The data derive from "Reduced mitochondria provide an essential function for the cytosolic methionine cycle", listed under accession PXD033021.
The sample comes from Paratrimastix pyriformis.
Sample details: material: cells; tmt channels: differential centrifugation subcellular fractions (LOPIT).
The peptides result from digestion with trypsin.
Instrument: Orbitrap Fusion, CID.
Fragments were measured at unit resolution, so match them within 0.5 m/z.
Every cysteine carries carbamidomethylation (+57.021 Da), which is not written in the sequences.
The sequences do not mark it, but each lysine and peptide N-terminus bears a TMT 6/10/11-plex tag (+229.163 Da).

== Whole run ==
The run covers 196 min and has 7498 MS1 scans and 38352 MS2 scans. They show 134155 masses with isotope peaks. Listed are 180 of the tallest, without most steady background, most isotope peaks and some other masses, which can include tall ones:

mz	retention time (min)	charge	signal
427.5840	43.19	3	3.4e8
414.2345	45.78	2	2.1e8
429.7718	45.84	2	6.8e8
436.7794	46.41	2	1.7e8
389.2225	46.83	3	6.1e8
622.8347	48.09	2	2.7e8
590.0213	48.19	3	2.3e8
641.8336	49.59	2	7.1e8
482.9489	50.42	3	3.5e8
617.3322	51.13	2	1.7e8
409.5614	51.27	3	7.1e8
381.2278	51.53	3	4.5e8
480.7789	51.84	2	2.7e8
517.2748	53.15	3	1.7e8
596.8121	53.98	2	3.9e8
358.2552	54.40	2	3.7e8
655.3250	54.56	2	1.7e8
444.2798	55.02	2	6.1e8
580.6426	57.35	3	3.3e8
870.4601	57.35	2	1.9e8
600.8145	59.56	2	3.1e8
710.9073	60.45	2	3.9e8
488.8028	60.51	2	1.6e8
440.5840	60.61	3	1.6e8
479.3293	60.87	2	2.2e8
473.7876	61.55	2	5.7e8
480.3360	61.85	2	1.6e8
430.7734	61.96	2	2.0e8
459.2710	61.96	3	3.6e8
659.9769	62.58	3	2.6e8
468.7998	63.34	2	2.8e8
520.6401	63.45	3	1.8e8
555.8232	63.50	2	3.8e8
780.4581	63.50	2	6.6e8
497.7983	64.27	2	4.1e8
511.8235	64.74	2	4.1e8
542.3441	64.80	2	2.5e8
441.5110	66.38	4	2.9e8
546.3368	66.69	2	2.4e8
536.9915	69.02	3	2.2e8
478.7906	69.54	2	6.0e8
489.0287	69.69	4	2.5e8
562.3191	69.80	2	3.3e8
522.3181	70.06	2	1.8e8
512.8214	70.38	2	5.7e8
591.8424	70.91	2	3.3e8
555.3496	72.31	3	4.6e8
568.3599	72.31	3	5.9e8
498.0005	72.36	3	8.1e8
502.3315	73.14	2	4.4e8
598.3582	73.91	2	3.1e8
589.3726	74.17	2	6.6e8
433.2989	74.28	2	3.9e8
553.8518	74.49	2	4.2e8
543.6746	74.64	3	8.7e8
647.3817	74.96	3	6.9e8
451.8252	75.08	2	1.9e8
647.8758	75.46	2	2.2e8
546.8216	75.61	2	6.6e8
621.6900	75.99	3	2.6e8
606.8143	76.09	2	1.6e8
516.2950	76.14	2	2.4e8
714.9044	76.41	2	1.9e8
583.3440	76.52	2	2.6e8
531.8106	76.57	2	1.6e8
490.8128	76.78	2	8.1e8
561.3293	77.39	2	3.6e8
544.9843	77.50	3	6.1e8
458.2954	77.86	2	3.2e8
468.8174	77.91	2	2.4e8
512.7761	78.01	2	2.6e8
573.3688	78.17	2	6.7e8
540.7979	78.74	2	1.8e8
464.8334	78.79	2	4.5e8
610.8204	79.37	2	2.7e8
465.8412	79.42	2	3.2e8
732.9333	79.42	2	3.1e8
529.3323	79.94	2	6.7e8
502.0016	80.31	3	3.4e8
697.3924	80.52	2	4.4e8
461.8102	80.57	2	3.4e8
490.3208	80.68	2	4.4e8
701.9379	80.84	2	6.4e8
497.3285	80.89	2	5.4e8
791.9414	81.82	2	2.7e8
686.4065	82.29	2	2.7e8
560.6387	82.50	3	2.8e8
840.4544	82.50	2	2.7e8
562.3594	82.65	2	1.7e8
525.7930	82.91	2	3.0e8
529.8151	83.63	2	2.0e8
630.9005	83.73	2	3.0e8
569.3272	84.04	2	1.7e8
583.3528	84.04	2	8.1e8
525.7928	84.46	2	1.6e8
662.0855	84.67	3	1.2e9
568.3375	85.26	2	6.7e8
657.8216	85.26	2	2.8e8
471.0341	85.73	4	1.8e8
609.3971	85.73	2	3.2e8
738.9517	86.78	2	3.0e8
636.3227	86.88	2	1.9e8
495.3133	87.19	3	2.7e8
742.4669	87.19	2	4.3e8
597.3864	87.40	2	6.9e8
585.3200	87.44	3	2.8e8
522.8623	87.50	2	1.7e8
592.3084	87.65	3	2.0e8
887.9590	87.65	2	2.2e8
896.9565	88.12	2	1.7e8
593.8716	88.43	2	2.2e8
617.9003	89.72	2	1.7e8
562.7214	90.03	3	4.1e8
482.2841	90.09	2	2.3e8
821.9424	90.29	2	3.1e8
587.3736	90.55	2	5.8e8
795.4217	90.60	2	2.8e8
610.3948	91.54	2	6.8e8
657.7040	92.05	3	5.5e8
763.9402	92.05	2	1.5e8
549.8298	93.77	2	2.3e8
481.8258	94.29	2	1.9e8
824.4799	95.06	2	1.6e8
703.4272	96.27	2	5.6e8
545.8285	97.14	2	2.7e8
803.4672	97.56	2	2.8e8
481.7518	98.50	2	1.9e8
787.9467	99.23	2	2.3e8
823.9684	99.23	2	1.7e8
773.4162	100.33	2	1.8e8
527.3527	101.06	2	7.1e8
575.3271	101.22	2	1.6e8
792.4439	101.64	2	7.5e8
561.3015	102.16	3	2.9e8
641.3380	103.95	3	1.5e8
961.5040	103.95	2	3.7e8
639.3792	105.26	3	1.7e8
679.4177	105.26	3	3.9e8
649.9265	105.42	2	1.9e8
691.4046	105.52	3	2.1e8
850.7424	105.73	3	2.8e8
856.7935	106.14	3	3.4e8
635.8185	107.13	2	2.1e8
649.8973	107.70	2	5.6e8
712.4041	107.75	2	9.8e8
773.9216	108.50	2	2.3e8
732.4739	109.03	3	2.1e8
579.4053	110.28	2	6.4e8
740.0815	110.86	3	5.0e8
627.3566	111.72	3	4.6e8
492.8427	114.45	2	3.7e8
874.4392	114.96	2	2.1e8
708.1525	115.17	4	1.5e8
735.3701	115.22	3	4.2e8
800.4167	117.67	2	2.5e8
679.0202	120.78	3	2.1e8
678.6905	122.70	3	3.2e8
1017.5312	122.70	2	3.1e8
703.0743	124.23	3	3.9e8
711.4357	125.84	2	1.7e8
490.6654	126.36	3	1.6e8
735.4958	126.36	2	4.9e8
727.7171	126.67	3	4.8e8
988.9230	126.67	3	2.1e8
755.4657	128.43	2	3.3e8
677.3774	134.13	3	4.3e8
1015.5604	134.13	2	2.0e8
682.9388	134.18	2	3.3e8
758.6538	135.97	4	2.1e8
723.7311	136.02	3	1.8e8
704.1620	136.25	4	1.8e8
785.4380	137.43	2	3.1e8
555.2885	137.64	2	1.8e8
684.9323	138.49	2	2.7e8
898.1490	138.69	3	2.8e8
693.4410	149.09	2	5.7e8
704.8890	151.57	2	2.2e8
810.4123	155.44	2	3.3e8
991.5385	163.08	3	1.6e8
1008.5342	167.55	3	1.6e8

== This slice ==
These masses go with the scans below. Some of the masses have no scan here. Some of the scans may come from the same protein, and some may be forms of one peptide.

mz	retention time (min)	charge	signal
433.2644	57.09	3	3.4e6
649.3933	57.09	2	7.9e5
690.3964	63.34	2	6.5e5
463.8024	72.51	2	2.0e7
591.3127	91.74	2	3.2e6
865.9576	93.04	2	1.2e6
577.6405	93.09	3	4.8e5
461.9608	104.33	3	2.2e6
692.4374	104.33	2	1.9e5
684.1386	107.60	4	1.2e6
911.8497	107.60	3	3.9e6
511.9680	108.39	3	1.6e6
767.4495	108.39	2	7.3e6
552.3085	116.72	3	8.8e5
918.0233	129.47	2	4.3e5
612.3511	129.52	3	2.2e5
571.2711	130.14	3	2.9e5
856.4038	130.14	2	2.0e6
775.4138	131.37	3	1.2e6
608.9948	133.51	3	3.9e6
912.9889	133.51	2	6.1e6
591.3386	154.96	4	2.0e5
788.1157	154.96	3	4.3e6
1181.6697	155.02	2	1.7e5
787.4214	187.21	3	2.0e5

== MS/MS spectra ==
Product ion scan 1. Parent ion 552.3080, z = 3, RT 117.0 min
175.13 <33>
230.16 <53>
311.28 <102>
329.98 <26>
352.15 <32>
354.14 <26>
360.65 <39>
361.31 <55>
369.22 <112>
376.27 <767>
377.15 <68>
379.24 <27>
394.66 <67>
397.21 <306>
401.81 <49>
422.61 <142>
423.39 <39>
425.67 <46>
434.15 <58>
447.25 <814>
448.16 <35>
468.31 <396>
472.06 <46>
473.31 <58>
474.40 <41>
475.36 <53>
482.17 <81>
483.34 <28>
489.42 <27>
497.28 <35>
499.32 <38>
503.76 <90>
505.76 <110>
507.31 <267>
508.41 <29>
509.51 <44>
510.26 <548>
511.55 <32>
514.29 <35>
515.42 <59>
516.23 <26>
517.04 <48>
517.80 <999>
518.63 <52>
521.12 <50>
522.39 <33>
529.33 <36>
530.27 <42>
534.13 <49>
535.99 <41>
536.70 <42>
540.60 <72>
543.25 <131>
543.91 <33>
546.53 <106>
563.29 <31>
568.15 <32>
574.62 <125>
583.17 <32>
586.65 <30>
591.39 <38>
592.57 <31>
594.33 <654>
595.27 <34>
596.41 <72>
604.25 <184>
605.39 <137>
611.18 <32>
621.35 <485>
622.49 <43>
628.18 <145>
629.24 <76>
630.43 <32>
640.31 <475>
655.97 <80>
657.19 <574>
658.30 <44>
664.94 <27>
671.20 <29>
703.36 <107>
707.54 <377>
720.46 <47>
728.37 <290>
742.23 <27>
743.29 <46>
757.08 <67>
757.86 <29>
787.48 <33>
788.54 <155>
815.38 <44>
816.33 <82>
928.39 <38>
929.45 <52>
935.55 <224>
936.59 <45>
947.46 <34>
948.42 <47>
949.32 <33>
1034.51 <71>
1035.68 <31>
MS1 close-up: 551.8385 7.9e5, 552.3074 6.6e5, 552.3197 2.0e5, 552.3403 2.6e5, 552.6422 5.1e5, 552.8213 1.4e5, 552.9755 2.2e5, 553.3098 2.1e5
Peak identities: y1 +K = 376.27; y2 +M = 507.31; y3 +N = 621.35; y3++ = 311.28; y4 +V = 720.46; y6++ +CF = 514.29; y9++ +EGV = 657.19; b3 +LEG = 529.33; b5 +VC = 788.54; b6 +F = 935.55; b6++ = 468.31; b7 +V = 1034.51; b7++ = 517.80; b8++ +N = 574.62; b9++ +M = 640.31; y3-NH3 = 604.25; y4-NH3 = 703.36; y6-NH3++ or y6-H2O++ = 505.76; parent-H2O+++ = 546.53; y1 iso1 = 377.15; y2 iso1 = 508.41; y3 iso1 = 622.49; b6 iso1 = 936.59; b7 iso1 = 1035.68
Top hit: LEGVCFVNMK
Reliability: confident
From: non-specific serine/threonine protein kinase (PAPYR_10385, A0ABQ8UBR8)

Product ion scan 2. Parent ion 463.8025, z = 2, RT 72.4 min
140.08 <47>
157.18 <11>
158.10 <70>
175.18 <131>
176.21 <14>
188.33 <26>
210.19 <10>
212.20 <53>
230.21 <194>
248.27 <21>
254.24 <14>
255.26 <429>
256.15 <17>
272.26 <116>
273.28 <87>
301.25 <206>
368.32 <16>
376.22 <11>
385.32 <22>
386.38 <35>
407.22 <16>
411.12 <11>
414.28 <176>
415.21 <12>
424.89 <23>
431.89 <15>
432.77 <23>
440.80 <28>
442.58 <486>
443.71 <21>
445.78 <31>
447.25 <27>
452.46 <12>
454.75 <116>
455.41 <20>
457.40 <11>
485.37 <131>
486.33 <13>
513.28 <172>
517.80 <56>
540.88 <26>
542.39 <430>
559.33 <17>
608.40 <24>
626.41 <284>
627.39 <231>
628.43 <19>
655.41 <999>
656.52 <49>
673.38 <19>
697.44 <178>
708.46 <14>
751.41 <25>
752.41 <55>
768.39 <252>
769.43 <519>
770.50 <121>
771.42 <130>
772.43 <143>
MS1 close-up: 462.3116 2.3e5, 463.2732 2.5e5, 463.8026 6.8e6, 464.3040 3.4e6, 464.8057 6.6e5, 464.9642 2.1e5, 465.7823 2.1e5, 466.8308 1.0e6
Peak identities: y1 +R = 175.18; y2 +P = 272.26; y3 +L = 385.32; y5 +AG = 513.28; y6 +L = 626.41; b1 +A = 301.25; b2 +L = 414.28; b3 +A = 485.37; b4 +G = 542.39; b5 +L = 655.41; b6 +P = 752.41; y1-NH3 = 158.10; y6-H2O = 608.40; a2 = 386.38; parent-H2O++ = 454.75; b2 iso1 = 415.21; b3 iso1 = 486.33; b5 iso1 = 656.52
Top hit: ALAGLPR
Reliability: confident
From: EF-hand domain-containing protein (PAPYR_7501, A0ABQ8UCX7)

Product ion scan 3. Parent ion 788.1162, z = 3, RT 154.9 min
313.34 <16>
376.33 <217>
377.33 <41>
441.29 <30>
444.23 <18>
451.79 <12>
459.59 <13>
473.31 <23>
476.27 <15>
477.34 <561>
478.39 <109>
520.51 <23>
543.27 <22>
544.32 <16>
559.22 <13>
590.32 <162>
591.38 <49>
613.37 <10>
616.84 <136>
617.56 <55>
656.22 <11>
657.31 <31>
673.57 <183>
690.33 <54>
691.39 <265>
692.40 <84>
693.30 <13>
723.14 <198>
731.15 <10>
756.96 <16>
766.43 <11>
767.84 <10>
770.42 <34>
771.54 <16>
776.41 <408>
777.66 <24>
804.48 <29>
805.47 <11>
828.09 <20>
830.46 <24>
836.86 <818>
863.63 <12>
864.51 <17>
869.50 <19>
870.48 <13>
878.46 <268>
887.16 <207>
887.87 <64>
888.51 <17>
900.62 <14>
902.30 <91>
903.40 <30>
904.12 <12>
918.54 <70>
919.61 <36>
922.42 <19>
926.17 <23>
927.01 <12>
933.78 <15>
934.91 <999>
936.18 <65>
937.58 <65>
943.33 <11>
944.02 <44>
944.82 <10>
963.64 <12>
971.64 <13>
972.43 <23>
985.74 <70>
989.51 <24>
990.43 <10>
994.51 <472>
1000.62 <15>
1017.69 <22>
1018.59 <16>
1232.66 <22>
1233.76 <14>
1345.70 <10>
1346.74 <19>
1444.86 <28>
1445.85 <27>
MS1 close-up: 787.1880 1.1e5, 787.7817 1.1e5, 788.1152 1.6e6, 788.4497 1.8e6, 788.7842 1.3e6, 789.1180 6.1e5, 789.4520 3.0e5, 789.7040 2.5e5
Peak identities: y1 +K = 376.33; y2 +T = 477.34; y3 +I = 590.32; y4 +T = 691.39; y5 +L = 804.48; y6 +N = 918.54; y7 +V = 1017.69; b4 = 690.33; b7 +VLS = 989.51; b9 +NE = 1232.66; b9++ = 616.84; b10 +L = 1345.70; b10++ = 673.57; b11 +V = 1444.86; b11++ = 723.14; b14++ +NLT = 887.16; b16++ +IT = 994.51; b8-H2O++ = 543.27; y13++ or b13++ = 836.86; b14-H2O++ or b14-NH3++ = 878.46; y14++ or b6 = 902.30; b15-H2O++ or b15-NH3++ = 934.91; y1 iso1 = 377.33; y2 iso1 = 478.39; y3 iso1 = 591.38; y4 iso1 = 692.40; y5 iso1 = 805.47; y6 iso1 = 919.61; b7 iso1 = 990.43; y7 iso1 = 1018.59; b9 iso1 = 1233.76; b11 iso1 = 1445.85
Top hit: EEAMVLSNELVNLTITK
Reliability: confident
From: EF-hand domain-containing protein (PAPYR_7501, A0ABQ8UCX7)

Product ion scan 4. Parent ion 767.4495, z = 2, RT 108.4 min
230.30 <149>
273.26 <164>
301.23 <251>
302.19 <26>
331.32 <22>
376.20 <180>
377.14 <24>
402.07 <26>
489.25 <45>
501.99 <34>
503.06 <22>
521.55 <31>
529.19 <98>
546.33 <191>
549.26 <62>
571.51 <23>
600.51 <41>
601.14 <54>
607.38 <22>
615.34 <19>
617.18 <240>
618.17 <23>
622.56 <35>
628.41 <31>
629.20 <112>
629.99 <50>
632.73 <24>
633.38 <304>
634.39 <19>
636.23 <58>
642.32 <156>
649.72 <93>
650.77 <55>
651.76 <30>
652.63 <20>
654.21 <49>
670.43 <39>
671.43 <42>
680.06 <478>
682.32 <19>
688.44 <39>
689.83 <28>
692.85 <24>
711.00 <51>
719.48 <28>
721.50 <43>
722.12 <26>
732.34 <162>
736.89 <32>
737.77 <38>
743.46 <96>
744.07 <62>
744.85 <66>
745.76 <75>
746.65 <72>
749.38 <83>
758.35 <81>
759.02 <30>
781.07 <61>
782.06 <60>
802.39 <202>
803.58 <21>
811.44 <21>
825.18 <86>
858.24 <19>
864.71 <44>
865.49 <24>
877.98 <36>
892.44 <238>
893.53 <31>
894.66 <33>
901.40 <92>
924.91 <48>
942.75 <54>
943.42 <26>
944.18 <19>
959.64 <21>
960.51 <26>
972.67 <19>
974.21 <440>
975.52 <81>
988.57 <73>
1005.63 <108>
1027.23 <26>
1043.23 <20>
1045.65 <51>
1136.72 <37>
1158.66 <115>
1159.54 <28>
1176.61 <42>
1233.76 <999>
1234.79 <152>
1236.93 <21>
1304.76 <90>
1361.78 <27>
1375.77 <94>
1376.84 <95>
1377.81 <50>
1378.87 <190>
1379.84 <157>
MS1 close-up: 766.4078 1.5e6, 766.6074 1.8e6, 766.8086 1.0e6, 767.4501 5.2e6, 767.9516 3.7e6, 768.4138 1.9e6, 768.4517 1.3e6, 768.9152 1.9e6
Peak identities: y1 +K = 376.20; y2 +L = 489.25; y3 +G = 546.33; y4 +S = 633.38; y5 +V = 732.34; y6 +C = 892.44; y7 +L = 1005.63; y8 +M = 1136.72; y9 +P = 1233.76; y9++ = 617.18; b1 +A = 301.23; b3 +PM = 529.19; b4 +L = 642.32; b5 +C = 802.39; b6 +V = 901.40; b9 +SGL = 1158.66; y4-H2O = 615.34; a1 = 273.26; a7 = 960.51; parent-H2O++ = 758.35; y1 iso1 = 377.14; y4 iso1 = 634.39; b5 iso1 = 803.58; y6 iso1 = 893.53; b9 iso1 = 1159.54; y9 iso1 = 1234.79
Top hit: APMLCVSGLK
Reliability: confident
From: Adaptor protein complex 3 (AP-3) (PAPYR_9613, A0ABQ8UDL5)

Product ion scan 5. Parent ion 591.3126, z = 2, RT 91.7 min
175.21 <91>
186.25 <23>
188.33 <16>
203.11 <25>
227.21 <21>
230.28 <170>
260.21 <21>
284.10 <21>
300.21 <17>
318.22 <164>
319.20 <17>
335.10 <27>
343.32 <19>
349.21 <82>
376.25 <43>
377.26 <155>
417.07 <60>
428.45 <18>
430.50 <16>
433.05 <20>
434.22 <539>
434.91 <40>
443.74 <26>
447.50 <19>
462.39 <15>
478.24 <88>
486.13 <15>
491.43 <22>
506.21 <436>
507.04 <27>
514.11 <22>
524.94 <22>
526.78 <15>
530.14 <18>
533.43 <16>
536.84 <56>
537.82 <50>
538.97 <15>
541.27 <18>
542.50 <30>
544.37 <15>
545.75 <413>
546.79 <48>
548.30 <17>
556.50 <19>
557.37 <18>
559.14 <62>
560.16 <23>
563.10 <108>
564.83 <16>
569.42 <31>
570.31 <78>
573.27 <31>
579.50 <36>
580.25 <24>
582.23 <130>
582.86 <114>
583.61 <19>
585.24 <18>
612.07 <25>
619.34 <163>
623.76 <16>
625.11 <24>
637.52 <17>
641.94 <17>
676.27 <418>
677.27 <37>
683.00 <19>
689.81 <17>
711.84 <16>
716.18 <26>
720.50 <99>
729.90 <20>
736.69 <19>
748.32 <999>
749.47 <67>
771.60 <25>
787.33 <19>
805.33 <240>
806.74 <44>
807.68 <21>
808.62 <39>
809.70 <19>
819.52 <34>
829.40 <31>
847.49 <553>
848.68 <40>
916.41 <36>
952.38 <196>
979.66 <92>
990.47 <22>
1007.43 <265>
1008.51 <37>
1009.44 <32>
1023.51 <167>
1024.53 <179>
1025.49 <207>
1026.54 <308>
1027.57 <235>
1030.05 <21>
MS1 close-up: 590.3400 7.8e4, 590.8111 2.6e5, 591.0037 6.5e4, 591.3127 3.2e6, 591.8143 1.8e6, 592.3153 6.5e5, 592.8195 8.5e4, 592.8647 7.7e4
Peak identities: y1 +R = 175.21; y2 +C = 335.10; y3 +V = 434.22; y4 +E = 563.10; y5 +L = 676.27; y6 +E = 805.33; b1 +F = 377.26; b2 +E = 506.21; b3 +L = 619.34; b4 +E = 748.32; b5 +V = 847.49; b6 +C = 1007.43; y3-NH3 = 417.07; b5-H2O = 829.40; a1 = 349.21; a2 = 478.24; parent-H2O++ = 582.23; b2 iso1 = 507.04; y5 iso1 = 677.27; b4 iso1 = 749.47; b5 iso1 = 848.68; b6 iso1 = 1008.51
Top hit: FELEVCR
Reliability: fairly confident
From: non-specific serine/threonine protein kinase (PAPYR_10385, A0ABQ8UBR8)

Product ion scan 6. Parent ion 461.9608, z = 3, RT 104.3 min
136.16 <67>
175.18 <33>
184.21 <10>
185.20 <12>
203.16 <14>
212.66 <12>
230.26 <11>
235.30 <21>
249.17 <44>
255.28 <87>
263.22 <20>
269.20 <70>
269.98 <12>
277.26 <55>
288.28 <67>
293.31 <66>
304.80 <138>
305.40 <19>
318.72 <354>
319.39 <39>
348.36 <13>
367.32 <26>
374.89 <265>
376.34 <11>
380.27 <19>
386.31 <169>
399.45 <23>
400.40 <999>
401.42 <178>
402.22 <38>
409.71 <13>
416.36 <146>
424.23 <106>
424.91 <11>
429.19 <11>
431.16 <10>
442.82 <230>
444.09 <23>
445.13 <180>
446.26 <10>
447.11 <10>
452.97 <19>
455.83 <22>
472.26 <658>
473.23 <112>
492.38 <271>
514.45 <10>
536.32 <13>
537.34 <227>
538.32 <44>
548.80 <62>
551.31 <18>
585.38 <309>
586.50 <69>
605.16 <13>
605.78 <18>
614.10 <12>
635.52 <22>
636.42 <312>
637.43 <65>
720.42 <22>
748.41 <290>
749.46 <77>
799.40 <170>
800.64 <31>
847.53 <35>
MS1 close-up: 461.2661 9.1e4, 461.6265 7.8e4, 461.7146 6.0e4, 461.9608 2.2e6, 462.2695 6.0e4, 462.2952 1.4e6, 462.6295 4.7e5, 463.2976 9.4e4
Peak identities: y1 +R = 175.18; y2 +L = 288.28; y4 +AI = 472.26; y5 +L = 585.38; y5++ = 293.31; y6 +Y = 748.41; y6++ = 374.89; y7 +V = 847.53; b1 +H = 367.32; b3 +GL = 537.34; b3++ = 269.20; b4 +V = 636.42; b4++ = 318.72; b5 +Y = 799.40; b5++ = 400.40; b7++ +LA = 492.38; b8++ +I = 548.80; b2 or y7++ = 424.23; imm Y = 136.16; y4 iso1 = 473.23; b3 iso1 = 538.32; y5 iso1 = 586.50; b4 iso1 = 637.43; y6 iso1 = 749.46
Top hit: HGLVYLAILR
Reliability: confident
From: Adaptor protein complex 3 (AP-3) (PAPYR_9613, A0ABQ8UDL5)

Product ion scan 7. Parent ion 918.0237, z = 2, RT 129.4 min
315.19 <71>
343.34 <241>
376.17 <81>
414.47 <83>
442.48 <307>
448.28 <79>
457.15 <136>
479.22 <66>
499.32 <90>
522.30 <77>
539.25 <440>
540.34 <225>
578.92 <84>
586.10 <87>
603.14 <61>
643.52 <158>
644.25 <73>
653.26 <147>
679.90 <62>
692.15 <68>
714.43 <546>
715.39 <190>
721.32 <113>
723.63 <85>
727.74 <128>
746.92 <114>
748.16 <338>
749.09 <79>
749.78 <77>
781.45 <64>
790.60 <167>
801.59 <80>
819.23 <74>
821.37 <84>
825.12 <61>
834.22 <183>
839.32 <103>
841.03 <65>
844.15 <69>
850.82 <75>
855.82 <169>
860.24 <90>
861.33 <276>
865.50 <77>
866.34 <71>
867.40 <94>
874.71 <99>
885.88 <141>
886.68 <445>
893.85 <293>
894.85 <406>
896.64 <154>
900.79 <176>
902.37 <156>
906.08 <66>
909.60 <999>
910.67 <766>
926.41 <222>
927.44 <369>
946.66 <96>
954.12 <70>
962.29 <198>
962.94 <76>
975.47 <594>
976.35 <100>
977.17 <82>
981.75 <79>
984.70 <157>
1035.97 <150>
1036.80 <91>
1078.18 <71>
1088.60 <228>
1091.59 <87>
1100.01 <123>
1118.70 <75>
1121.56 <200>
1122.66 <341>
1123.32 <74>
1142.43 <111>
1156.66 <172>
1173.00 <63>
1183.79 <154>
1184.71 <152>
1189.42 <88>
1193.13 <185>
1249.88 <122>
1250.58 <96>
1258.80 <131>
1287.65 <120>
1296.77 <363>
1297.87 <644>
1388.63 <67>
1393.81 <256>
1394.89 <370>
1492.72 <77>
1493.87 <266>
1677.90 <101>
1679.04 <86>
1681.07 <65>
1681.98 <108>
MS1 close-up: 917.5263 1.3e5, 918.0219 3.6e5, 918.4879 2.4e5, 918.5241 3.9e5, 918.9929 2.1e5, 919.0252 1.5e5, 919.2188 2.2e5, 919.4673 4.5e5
Peak identities: y5 = 539.25; y7 +AL = 723.63; y8 +W = 909.60; y10 +PD = 1121.56; y12 +GA = 1249.88; y15 +VGS = 1492.72; y15++ = 746.92; b1 +L = 343.34; b3 +VG = 499.32; b5 +SG = 643.52; b6 +A = 714.43; b8 +PD = 926.41; b10 +WA = 1183.79; b11 +L = 1296.77; y5-NH3 = 522.30; a1 = 315.19; a2 = 414.47; y4 or b2 = 442.48; y14 or b12 = 1393.81; b6 iso1 = 715.39
Top hit: LVGSGAPDWALPPAVR
Reliability: confident
From: Glycoside hydrolase family 5 domain-containing protein (PAPYR_4874, A0ABQ8URF9)

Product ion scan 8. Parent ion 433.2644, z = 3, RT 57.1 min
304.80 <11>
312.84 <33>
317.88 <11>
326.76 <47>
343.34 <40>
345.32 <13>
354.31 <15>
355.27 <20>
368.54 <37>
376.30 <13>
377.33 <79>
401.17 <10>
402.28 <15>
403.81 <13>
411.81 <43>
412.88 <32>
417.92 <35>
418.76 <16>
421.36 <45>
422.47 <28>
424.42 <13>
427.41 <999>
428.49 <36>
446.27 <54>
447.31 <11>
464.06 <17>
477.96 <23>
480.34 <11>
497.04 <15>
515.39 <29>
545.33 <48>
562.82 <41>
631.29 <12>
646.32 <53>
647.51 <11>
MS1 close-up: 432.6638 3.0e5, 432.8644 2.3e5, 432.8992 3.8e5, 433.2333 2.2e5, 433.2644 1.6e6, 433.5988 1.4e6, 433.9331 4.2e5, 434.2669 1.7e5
Peak identities: y4 = 446.27; y5 +V = 545.33; y6 +T = 646.32; b1 +L = 343.34; b3 +AT = 515.39; b5++ +HT = 377.33; y4 iso1 = 447.31; y6 iso1 = 647.51
Top hit: LATHTVTGLR
Reliability: fairly confident
From: non-specific serine/threonine protein kinase (PAPYR_10385, A0ABQ8UBR8)

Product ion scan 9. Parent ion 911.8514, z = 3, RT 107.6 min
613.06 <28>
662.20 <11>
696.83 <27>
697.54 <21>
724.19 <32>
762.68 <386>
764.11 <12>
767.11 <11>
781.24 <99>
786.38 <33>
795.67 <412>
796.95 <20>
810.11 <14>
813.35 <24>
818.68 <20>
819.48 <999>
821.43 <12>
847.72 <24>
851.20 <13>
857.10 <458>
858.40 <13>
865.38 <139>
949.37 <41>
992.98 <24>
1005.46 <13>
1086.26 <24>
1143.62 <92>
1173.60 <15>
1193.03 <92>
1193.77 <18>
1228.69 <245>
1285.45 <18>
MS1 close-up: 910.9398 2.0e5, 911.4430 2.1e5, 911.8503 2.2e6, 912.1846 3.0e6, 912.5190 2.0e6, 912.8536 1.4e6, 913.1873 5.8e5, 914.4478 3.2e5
Peak identities: y12 = 1173.60; b7++ = 613.06; b9++ +PA = 696.83; b11++ +PA = 781.24; b13++ +PA = 865.38; b15++ +PA = 949.37; b16++ +S = 992.98; b18+++ +GE = 724.19; b19++ +D = 1143.62; b19+++ = 762.68; b20++ +V = 1193.03; b20+++ = 795.67; b21++ +A = 1228.69; b22+++ +L = 857.10; b21+++ or y8-H2O = 819.48
Top hit: RIEKPAAPAPAPAPASGEDVALF
Reliability: fairly confident
From: EF-hand domain-containing protein (PAPYR_7501, A0ABQ8UCX7)

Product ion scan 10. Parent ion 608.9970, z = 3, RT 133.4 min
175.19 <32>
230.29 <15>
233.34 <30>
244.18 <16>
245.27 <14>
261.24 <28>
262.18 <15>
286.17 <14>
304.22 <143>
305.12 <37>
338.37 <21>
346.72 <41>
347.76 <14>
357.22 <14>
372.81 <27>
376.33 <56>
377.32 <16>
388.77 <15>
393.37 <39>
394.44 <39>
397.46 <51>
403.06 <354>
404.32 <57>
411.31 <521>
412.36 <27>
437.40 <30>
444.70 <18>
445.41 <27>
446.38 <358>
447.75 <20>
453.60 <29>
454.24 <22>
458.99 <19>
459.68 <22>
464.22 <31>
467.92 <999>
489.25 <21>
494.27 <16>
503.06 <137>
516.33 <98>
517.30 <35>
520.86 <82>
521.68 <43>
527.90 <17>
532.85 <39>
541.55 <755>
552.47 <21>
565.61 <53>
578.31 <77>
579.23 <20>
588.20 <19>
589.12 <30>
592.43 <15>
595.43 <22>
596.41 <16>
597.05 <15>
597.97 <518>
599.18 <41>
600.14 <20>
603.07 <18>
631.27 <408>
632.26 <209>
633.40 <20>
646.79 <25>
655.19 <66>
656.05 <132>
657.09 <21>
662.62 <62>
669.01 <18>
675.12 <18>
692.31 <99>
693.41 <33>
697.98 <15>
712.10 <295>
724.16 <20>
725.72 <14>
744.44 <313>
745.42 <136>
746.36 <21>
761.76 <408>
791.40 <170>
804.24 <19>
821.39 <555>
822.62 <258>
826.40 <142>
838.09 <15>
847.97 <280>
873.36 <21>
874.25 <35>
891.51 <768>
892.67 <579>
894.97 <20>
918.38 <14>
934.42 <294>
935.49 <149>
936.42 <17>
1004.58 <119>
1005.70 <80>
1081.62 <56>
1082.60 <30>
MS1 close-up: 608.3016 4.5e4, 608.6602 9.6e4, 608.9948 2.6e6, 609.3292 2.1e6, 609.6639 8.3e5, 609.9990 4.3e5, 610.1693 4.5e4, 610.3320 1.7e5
Peak identities: y1 +R = 175.19; y2 +E = 304.22; y3 +V = 403.06; y4 +L = 516.33; y5 +D = 631.27; y6 +I = 744.44; y6++ = 372.81; y7 +F = 891.51; y7++ = 446.38; y8 +I = 1004.58; y8++ = 503.06; b1 +Y = 393.37; b2 +A = 464.22; b3 +N = 578.31; b4 +N = 692.31; b5 +E = 821.39; b5++ = 411.31; b6 +I = 934.42; b6++ = 467.92; b7 +F = 1081.62; b7++ = 541.55; b8++ +I = 597.97; b10++ +DL = 712.10; b11++ +V = 761.76; b12++ +E = 826.40; y4 iso1 = 517.30; b3 iso1 = 579.23; y5 iso1 = 632.26; b4 iso1 = 693.41; y6 iso1 = 745.42; b6 iso1 = 935.49; y8 iso1 = 1005.70; b7 iso1 = 1082.60
Top hit: YANNEIFIDLVER
Reliability: confident
From: Adaptor protein complex 3 (AP-3) (PAPYR_9613, A0ABQ8UDL5)

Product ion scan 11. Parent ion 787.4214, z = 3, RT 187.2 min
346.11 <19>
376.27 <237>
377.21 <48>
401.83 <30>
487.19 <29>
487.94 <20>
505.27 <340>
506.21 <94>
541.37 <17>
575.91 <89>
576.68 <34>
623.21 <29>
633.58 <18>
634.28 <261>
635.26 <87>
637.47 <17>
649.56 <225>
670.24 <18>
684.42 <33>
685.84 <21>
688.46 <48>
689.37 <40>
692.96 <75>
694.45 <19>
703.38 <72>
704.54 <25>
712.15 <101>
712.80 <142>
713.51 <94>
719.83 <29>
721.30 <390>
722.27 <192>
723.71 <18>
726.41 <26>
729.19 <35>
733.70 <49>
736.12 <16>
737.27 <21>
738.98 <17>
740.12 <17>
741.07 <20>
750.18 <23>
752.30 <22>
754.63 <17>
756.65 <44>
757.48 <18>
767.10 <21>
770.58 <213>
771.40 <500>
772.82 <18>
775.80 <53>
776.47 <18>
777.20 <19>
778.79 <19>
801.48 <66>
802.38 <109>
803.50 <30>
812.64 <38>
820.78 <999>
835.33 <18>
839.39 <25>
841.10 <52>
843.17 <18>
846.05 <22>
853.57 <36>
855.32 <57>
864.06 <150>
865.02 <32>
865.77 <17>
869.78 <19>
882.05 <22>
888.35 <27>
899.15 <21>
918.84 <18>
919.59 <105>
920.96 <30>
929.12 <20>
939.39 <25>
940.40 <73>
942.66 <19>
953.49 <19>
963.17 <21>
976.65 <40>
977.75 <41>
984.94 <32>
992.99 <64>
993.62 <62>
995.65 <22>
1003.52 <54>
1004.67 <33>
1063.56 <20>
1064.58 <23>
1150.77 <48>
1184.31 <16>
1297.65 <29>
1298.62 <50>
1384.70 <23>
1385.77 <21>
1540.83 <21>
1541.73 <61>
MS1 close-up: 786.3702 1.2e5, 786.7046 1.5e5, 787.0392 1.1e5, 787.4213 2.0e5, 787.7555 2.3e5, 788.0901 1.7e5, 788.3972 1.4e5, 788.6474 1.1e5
Peak identities: y1 +K = 376.27; y2 +E = 505.27; y3 +E = 634.28; y4 +S = 721.30; y6 +VV = 919.59; y7 +G = 976.65; b4 = 688.46; b5 +L = 801.48; b6 +S = 888.35; b7 +D = 1003.52; b8 +F = 1150.77; b8++ = 575.91; b9 +F = 1297.65; b9++ = 649.56; b10 +S = 1384.70; b10++ = 692.96; b12 +GV = 1540.83; b12++ = 771.40; b13++ +V = 820.78; b14++ +S = 864.06; b16++ +EE = 992.99; y4-H2O = 703.38; y5-H2O = 802.38; b11-H2O++ or b11-NH3++ = 712.80; y1 iso1 = 377.21; y2 iso1 = 506.21; y3 iso1 = 635.26; y4-H2O iso1 = 704.54; y4 iso1 = 722.27; b7 iso1 = 1004.67; b10 iso1 = 1385.77
Top hit: LDMVLSDFFSGVVSEEK
Reliability: confident
From: Adaptor protein complex 3 (AP-3) (PAPYR_9613, A0ABQ8UDL5)

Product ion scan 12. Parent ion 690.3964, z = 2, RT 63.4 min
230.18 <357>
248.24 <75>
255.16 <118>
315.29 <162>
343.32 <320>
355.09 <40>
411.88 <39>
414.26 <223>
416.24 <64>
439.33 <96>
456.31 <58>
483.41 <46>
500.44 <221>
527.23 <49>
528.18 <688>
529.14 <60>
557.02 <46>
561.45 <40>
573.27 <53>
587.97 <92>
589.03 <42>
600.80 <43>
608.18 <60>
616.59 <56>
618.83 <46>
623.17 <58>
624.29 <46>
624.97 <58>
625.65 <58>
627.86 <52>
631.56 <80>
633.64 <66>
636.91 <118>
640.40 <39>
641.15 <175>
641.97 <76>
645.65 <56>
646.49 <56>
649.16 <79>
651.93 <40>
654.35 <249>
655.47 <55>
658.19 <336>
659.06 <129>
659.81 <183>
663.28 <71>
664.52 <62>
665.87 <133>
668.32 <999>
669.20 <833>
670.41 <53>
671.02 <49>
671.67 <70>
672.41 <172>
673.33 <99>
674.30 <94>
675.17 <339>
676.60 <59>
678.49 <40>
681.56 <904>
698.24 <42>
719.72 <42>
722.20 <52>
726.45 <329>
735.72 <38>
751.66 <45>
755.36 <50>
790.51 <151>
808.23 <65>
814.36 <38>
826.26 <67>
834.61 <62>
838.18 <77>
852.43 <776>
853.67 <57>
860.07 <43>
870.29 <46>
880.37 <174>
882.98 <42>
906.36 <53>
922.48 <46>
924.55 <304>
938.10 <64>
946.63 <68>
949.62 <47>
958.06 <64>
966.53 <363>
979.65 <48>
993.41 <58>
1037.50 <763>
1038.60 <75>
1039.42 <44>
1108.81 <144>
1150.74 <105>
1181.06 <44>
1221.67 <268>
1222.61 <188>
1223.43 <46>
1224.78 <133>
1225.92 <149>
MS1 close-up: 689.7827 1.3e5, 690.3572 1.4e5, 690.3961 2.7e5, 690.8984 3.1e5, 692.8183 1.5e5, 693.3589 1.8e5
Peak identities: y4 = 456.31; y6 +PT = 654.35; y7 +T = 755.36; y8 +P = 852.43; y9 +N = 966.53; y10 +A = 1037.50; b1 +I = 343.32; b2 +A = 414.26; b3 +N = 528.18; b5 +PT = 726.45; b7 +PT = 924.55; y2-NH3 = 255.16; a1 = 315.29; a3 = 500.44; parent-H2O++ = 681.56; b3 iso1 = 529.14; y6 iso1 = 655.47; y10 iso1 = 1038.60
Top hit: IANPTPTPSPR
Reliability: confident
From: Glycoside hydrolase family 5 domain-containing protein (PAPYR_4874, A0ABQ8URF9)

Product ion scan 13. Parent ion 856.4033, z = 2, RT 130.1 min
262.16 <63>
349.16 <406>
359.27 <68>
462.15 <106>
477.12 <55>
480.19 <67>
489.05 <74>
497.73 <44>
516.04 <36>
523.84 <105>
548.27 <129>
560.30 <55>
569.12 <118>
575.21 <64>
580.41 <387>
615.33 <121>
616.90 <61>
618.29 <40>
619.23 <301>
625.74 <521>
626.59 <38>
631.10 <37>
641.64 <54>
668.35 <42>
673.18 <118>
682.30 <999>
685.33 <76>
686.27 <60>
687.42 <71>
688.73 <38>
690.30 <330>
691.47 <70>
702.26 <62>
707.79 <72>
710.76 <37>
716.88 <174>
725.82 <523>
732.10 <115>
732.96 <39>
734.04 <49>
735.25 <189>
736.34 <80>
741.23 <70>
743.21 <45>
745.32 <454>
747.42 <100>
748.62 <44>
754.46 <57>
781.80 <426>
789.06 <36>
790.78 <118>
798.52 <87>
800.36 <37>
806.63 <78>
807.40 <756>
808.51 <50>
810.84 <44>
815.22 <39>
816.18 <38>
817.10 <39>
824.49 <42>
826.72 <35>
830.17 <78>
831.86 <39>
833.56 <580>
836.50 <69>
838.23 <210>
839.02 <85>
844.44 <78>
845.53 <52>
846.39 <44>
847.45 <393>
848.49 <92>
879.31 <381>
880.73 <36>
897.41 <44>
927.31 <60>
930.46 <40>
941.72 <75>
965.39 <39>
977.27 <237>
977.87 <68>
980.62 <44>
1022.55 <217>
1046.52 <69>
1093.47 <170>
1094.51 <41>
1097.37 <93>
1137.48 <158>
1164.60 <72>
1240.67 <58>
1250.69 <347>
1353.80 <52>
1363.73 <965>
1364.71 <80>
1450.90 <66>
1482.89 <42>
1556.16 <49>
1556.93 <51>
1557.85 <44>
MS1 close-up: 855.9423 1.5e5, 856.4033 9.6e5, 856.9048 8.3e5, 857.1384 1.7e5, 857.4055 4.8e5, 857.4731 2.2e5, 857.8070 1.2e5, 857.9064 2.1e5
Peak identities: y2 +GW = 262.16; y3 +S = 349.16; y4 +I = 462.15; y5 +L = 575.21; y6 +C = 735.25; y8 +TE = 965.39; y9 +G = 1022.55; y10 +A = 1093.47; y11 +A = 1164.60; b2 +SC = 477.12; b3 +A = 548.27; b4 +A = 619.23; b5 +A = 690.30; b6 +G = 747.42; b8 +TE = 977.27; b9 +C = 1137.48; b10 +L = 1250.69; b11 +I = 1363.73; parent-H2O++ = 847.45; b5 iso1 = 691.47; y6 iso1 = 736.34; y10 iso1 = 1094.51; b11 iso1 = 1364.71
Top hit: SCAAAGTECLISGW
Reliability: confident
From: Trypsin (P00761, Sus scrofa), a common contaminant

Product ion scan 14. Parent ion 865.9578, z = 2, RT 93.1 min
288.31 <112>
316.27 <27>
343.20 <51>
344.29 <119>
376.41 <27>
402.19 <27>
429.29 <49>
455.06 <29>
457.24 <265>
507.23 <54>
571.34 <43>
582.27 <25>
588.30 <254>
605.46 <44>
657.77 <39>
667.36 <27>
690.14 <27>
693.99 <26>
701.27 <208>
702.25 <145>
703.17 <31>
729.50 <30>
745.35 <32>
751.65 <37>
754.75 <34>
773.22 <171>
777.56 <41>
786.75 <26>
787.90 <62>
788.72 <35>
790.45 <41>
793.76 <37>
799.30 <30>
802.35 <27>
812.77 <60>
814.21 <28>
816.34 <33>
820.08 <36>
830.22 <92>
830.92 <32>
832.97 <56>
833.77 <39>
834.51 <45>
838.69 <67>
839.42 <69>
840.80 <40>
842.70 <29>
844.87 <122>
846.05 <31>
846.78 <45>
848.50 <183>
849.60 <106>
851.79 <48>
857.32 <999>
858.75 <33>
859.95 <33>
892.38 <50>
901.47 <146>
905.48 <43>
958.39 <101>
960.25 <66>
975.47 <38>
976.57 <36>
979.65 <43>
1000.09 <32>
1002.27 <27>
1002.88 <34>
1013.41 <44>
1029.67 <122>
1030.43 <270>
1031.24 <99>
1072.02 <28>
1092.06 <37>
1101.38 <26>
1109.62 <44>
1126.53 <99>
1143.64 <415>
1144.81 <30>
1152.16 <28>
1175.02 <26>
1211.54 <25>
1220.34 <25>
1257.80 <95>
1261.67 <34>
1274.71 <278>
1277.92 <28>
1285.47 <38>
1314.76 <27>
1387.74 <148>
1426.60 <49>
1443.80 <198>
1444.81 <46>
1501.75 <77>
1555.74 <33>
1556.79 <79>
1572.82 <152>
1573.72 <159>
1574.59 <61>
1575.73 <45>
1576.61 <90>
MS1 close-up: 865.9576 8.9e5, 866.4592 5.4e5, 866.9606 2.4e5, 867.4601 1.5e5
Peak identities: y2 +LR = 288.31; y6 = 701.27; y7 +E = 830.22; y8 +Q = 958.39; y9 +A = 1029.67; y11 +MN = 1274.71; y12 +L = 1387.74; b1 +N = 344.29; b2 +L = 457.24; b5 +MNA = 773.22; b6 +Q = 901.47; b7 +E = 1030.43; b9 +IN = 1257.80; b10 +G = 1314.76; b11 +E = 1443.80; b12 +L = 1556.79; b7-NH3 = 1013.41; b11-NH3 = 1426.60; a1 = 316.27; a2 = 429.29; a5 = 745.35; y5 or b3 = 588.30; b8-NH3 or y10-NH3 = 1126.53; y10 or b8 = 1143.64; parent-H2O++ = 857.32; b7 iso1 = 1031.24; b11 iso1 = 1444.81
Top hit: NLMNAQEINGELR
Reliability: confident
From: Cilia- and flagella-associated protein 58 (PAPYR_8556, A0ABQ8UAD3)

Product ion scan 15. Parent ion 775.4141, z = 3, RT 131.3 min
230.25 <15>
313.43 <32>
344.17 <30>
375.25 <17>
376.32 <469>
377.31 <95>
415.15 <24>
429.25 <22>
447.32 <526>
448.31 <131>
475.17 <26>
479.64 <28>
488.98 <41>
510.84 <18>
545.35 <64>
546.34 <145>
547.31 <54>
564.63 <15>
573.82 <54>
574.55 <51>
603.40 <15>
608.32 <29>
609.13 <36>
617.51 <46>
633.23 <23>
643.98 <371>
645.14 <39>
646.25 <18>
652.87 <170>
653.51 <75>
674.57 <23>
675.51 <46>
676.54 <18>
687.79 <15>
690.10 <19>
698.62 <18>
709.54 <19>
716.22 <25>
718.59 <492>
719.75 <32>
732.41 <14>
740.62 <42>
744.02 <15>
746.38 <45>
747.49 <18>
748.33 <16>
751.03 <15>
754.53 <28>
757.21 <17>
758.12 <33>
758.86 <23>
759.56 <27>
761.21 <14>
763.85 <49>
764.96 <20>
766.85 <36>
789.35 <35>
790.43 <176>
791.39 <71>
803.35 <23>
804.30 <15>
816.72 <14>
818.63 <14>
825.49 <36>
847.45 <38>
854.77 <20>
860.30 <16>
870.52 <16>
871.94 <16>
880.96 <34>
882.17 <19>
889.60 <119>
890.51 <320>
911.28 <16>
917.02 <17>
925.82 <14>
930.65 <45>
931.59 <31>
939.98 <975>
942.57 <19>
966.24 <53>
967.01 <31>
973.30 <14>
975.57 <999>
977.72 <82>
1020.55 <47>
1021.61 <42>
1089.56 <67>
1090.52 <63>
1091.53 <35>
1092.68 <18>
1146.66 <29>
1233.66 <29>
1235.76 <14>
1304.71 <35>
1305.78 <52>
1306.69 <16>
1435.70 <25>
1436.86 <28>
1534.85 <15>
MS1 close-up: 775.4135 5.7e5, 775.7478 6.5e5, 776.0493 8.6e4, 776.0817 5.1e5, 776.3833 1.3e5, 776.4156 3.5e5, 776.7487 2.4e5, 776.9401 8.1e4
Peak identities: y1 +K = 376.32; y2 +A = 447.32; y3 +V = 546.34; y4 +E = 675.51; y5 +D = 790.43; y6 +V = 889.60; y7 +M = 1020.55; b5 = 633.23; b6 +L = 746.38; b7 +T = 847.45; b9 +EL = 1089.56; b9++ = 545.35; b10 +G = 1146.66; b10++ = 573.82; b11 +S = 1233.66; b11++ = 617.51; b12 +A = 1304.71; b12++ = 652.87; b13 +M = 1435.70; b13++ = 718.59; b15++ +VD = 825.49; y2-H2O = 429.25; b11-H2O++ = 608.32; b12-H2O++ = 643.98; b14-H2O++ = 758.86; b16-H2O++ = 880.96; a2 = 344.17; y1 iso1 = 377.31; y2 iso1 = 448.31; y3 iso1 = 547.31; y4 iso1 = 676.54; b6 iso1 = 747.49; y5 iso1 = 791.39; b13 iso1 = 1436.86
Top hit: AAM(+15.99)GGLTELGSAMVDEVAK
Reliability: confident
From: EF-hand domain-containing protein (PAPYR_7501, A0ABQ8UCX7)

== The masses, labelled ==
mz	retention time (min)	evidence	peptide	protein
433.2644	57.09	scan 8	LATHTVTGLR	non-specific serine/threonine protein kinase (A0ABQ8UBR8)
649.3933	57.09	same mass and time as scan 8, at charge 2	LATHTVTGLR	non-specific serine/threonine protein kinase (A0ABQ8UBR8)
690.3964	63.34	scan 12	IANPTPTPSPR	Glycoside hydrolase family 5 domain-containing protein (A0ABQ8URF9)
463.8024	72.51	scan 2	ALAGLPR	EF-hand domain-containing protein (A0ABQ8UCX7)
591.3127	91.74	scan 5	FELEVCR	non-specific serine/threonine protein kinase (A0ABQ8UBR8)
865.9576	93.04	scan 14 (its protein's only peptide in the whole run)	NLMNAQEINGELR	Cilia- and flagella-associated protein 58 (A0ABQ8UAD3) (rests on one peptide)
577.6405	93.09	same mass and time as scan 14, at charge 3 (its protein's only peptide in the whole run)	NLMNAQEINGELR	Cilia- and flagella-associated protein 58 (A0ABQ8UAD3) (rests on one peptide)
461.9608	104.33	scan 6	HGLVYLAILR	Adaptor protein complex 3 (AP-3) (A0ABQ8UDL5)
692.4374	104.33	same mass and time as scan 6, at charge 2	HGLVYLAILR	Adaptor protein complex 3 (AP-3) (A0ABQ8UDL5)
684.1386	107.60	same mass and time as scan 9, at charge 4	RIEKPAAPAPAPAPASGEDVALF	EF-hand domain-containing protein (A0ABQ8UCX7)
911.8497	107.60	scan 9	RIEKPAAPAPAPAPASGEDVALF	EF-hand domain-containing protein (A0ABQ8UCX7)
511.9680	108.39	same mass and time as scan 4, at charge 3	APMLCVSGLK	Adaptor protein complex 3 (AP-3) (A0ABQ8UDL5)
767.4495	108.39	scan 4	APMLCVSGLK	Adaptor protein complex 3 (AP-3) (A0ABQ8UDL5)
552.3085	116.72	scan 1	LEGVCFVNMK	non-specific serine/threonine protein kinase (A0ABQ8UBR8)
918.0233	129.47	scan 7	LVGSGAPDWALPPAVR	Glycoside hydrolase family 5 domain-containing protein (A0ABQ8URF9)
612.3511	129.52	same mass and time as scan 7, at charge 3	LVGSGAPDWALPPAVR	Glycoside hydrolase family 5 domain-containing protein (A0ABQ8URF9)
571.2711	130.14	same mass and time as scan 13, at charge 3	SCAAAGTECLISGW	Trypsin (P00761) of Sus scrofa, a contaminant
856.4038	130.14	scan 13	SCAAAGTECLISGW	Trypsin (P00761) of Sus scrofa, a contaminant
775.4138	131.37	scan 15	AAM(+15.99)GGLTELGSAMVDEVAK	EF-hand domain-containing protein (A0ABQ8UCX7)
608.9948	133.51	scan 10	YANNEIFIDLVER	Adaptor protein complex 3 (AP-3) (A0ABQ8UDL5)
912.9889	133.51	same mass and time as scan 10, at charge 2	YANNEIFIDLVER	Adaptor protein complex 3 (AP-3) (A0ABQ8UDL5)
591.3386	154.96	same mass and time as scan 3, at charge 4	EEAMVLSNELVNLTITK	EF-hand domain-containing protein (A0ABQ8UCX7)
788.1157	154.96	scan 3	EEAMVLSNELVNLTITK	EF-hand domain-containing protein (A0ABQ8UCX7)
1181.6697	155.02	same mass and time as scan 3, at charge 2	EEAMVLSNELVNLTITK	EF-hand domain-containing protein (A0ABQ8UCX7)
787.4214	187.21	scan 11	LDMVLSDFFSGVVSEEK	Adaptor protein complex 3 (AP-3) (A0ABQ8UDL5)

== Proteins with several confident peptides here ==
- Scans 1, 5 and 8: 3 peptides of non-specific serine/threonine protein kinase (PAPYR_10385, A0ABQ8UBR8). These scans cover residues 54-63, 864-870 and 874-883 of its 905 residues.
- Scans 2, 3, 9 and 15: 4 peptides of EF-hand domain-containing protein (PAPYR_7501, A0ABQ8UCX7). These scans cover residues 46-62, 73-79, 83-101 and 158-180 of its 180 residues.
- Scans 4, 6, 10 and 11: 4 peptides of Adaptor protein complex 3 (AP-3) (PAPYR_9613, A0ABQ8UDL5). These scans cover residues 65-74, 89-105, 174-186 and 437-446 of its 484 residues.
- Scans 7 and 12: 2 peptides of Glycoside hydrolase family 5 domain-containing protein (PAPYR_4874, A0ABQ8URF9). These scans cover residues 119-134 and 492-502 of its 702 residues.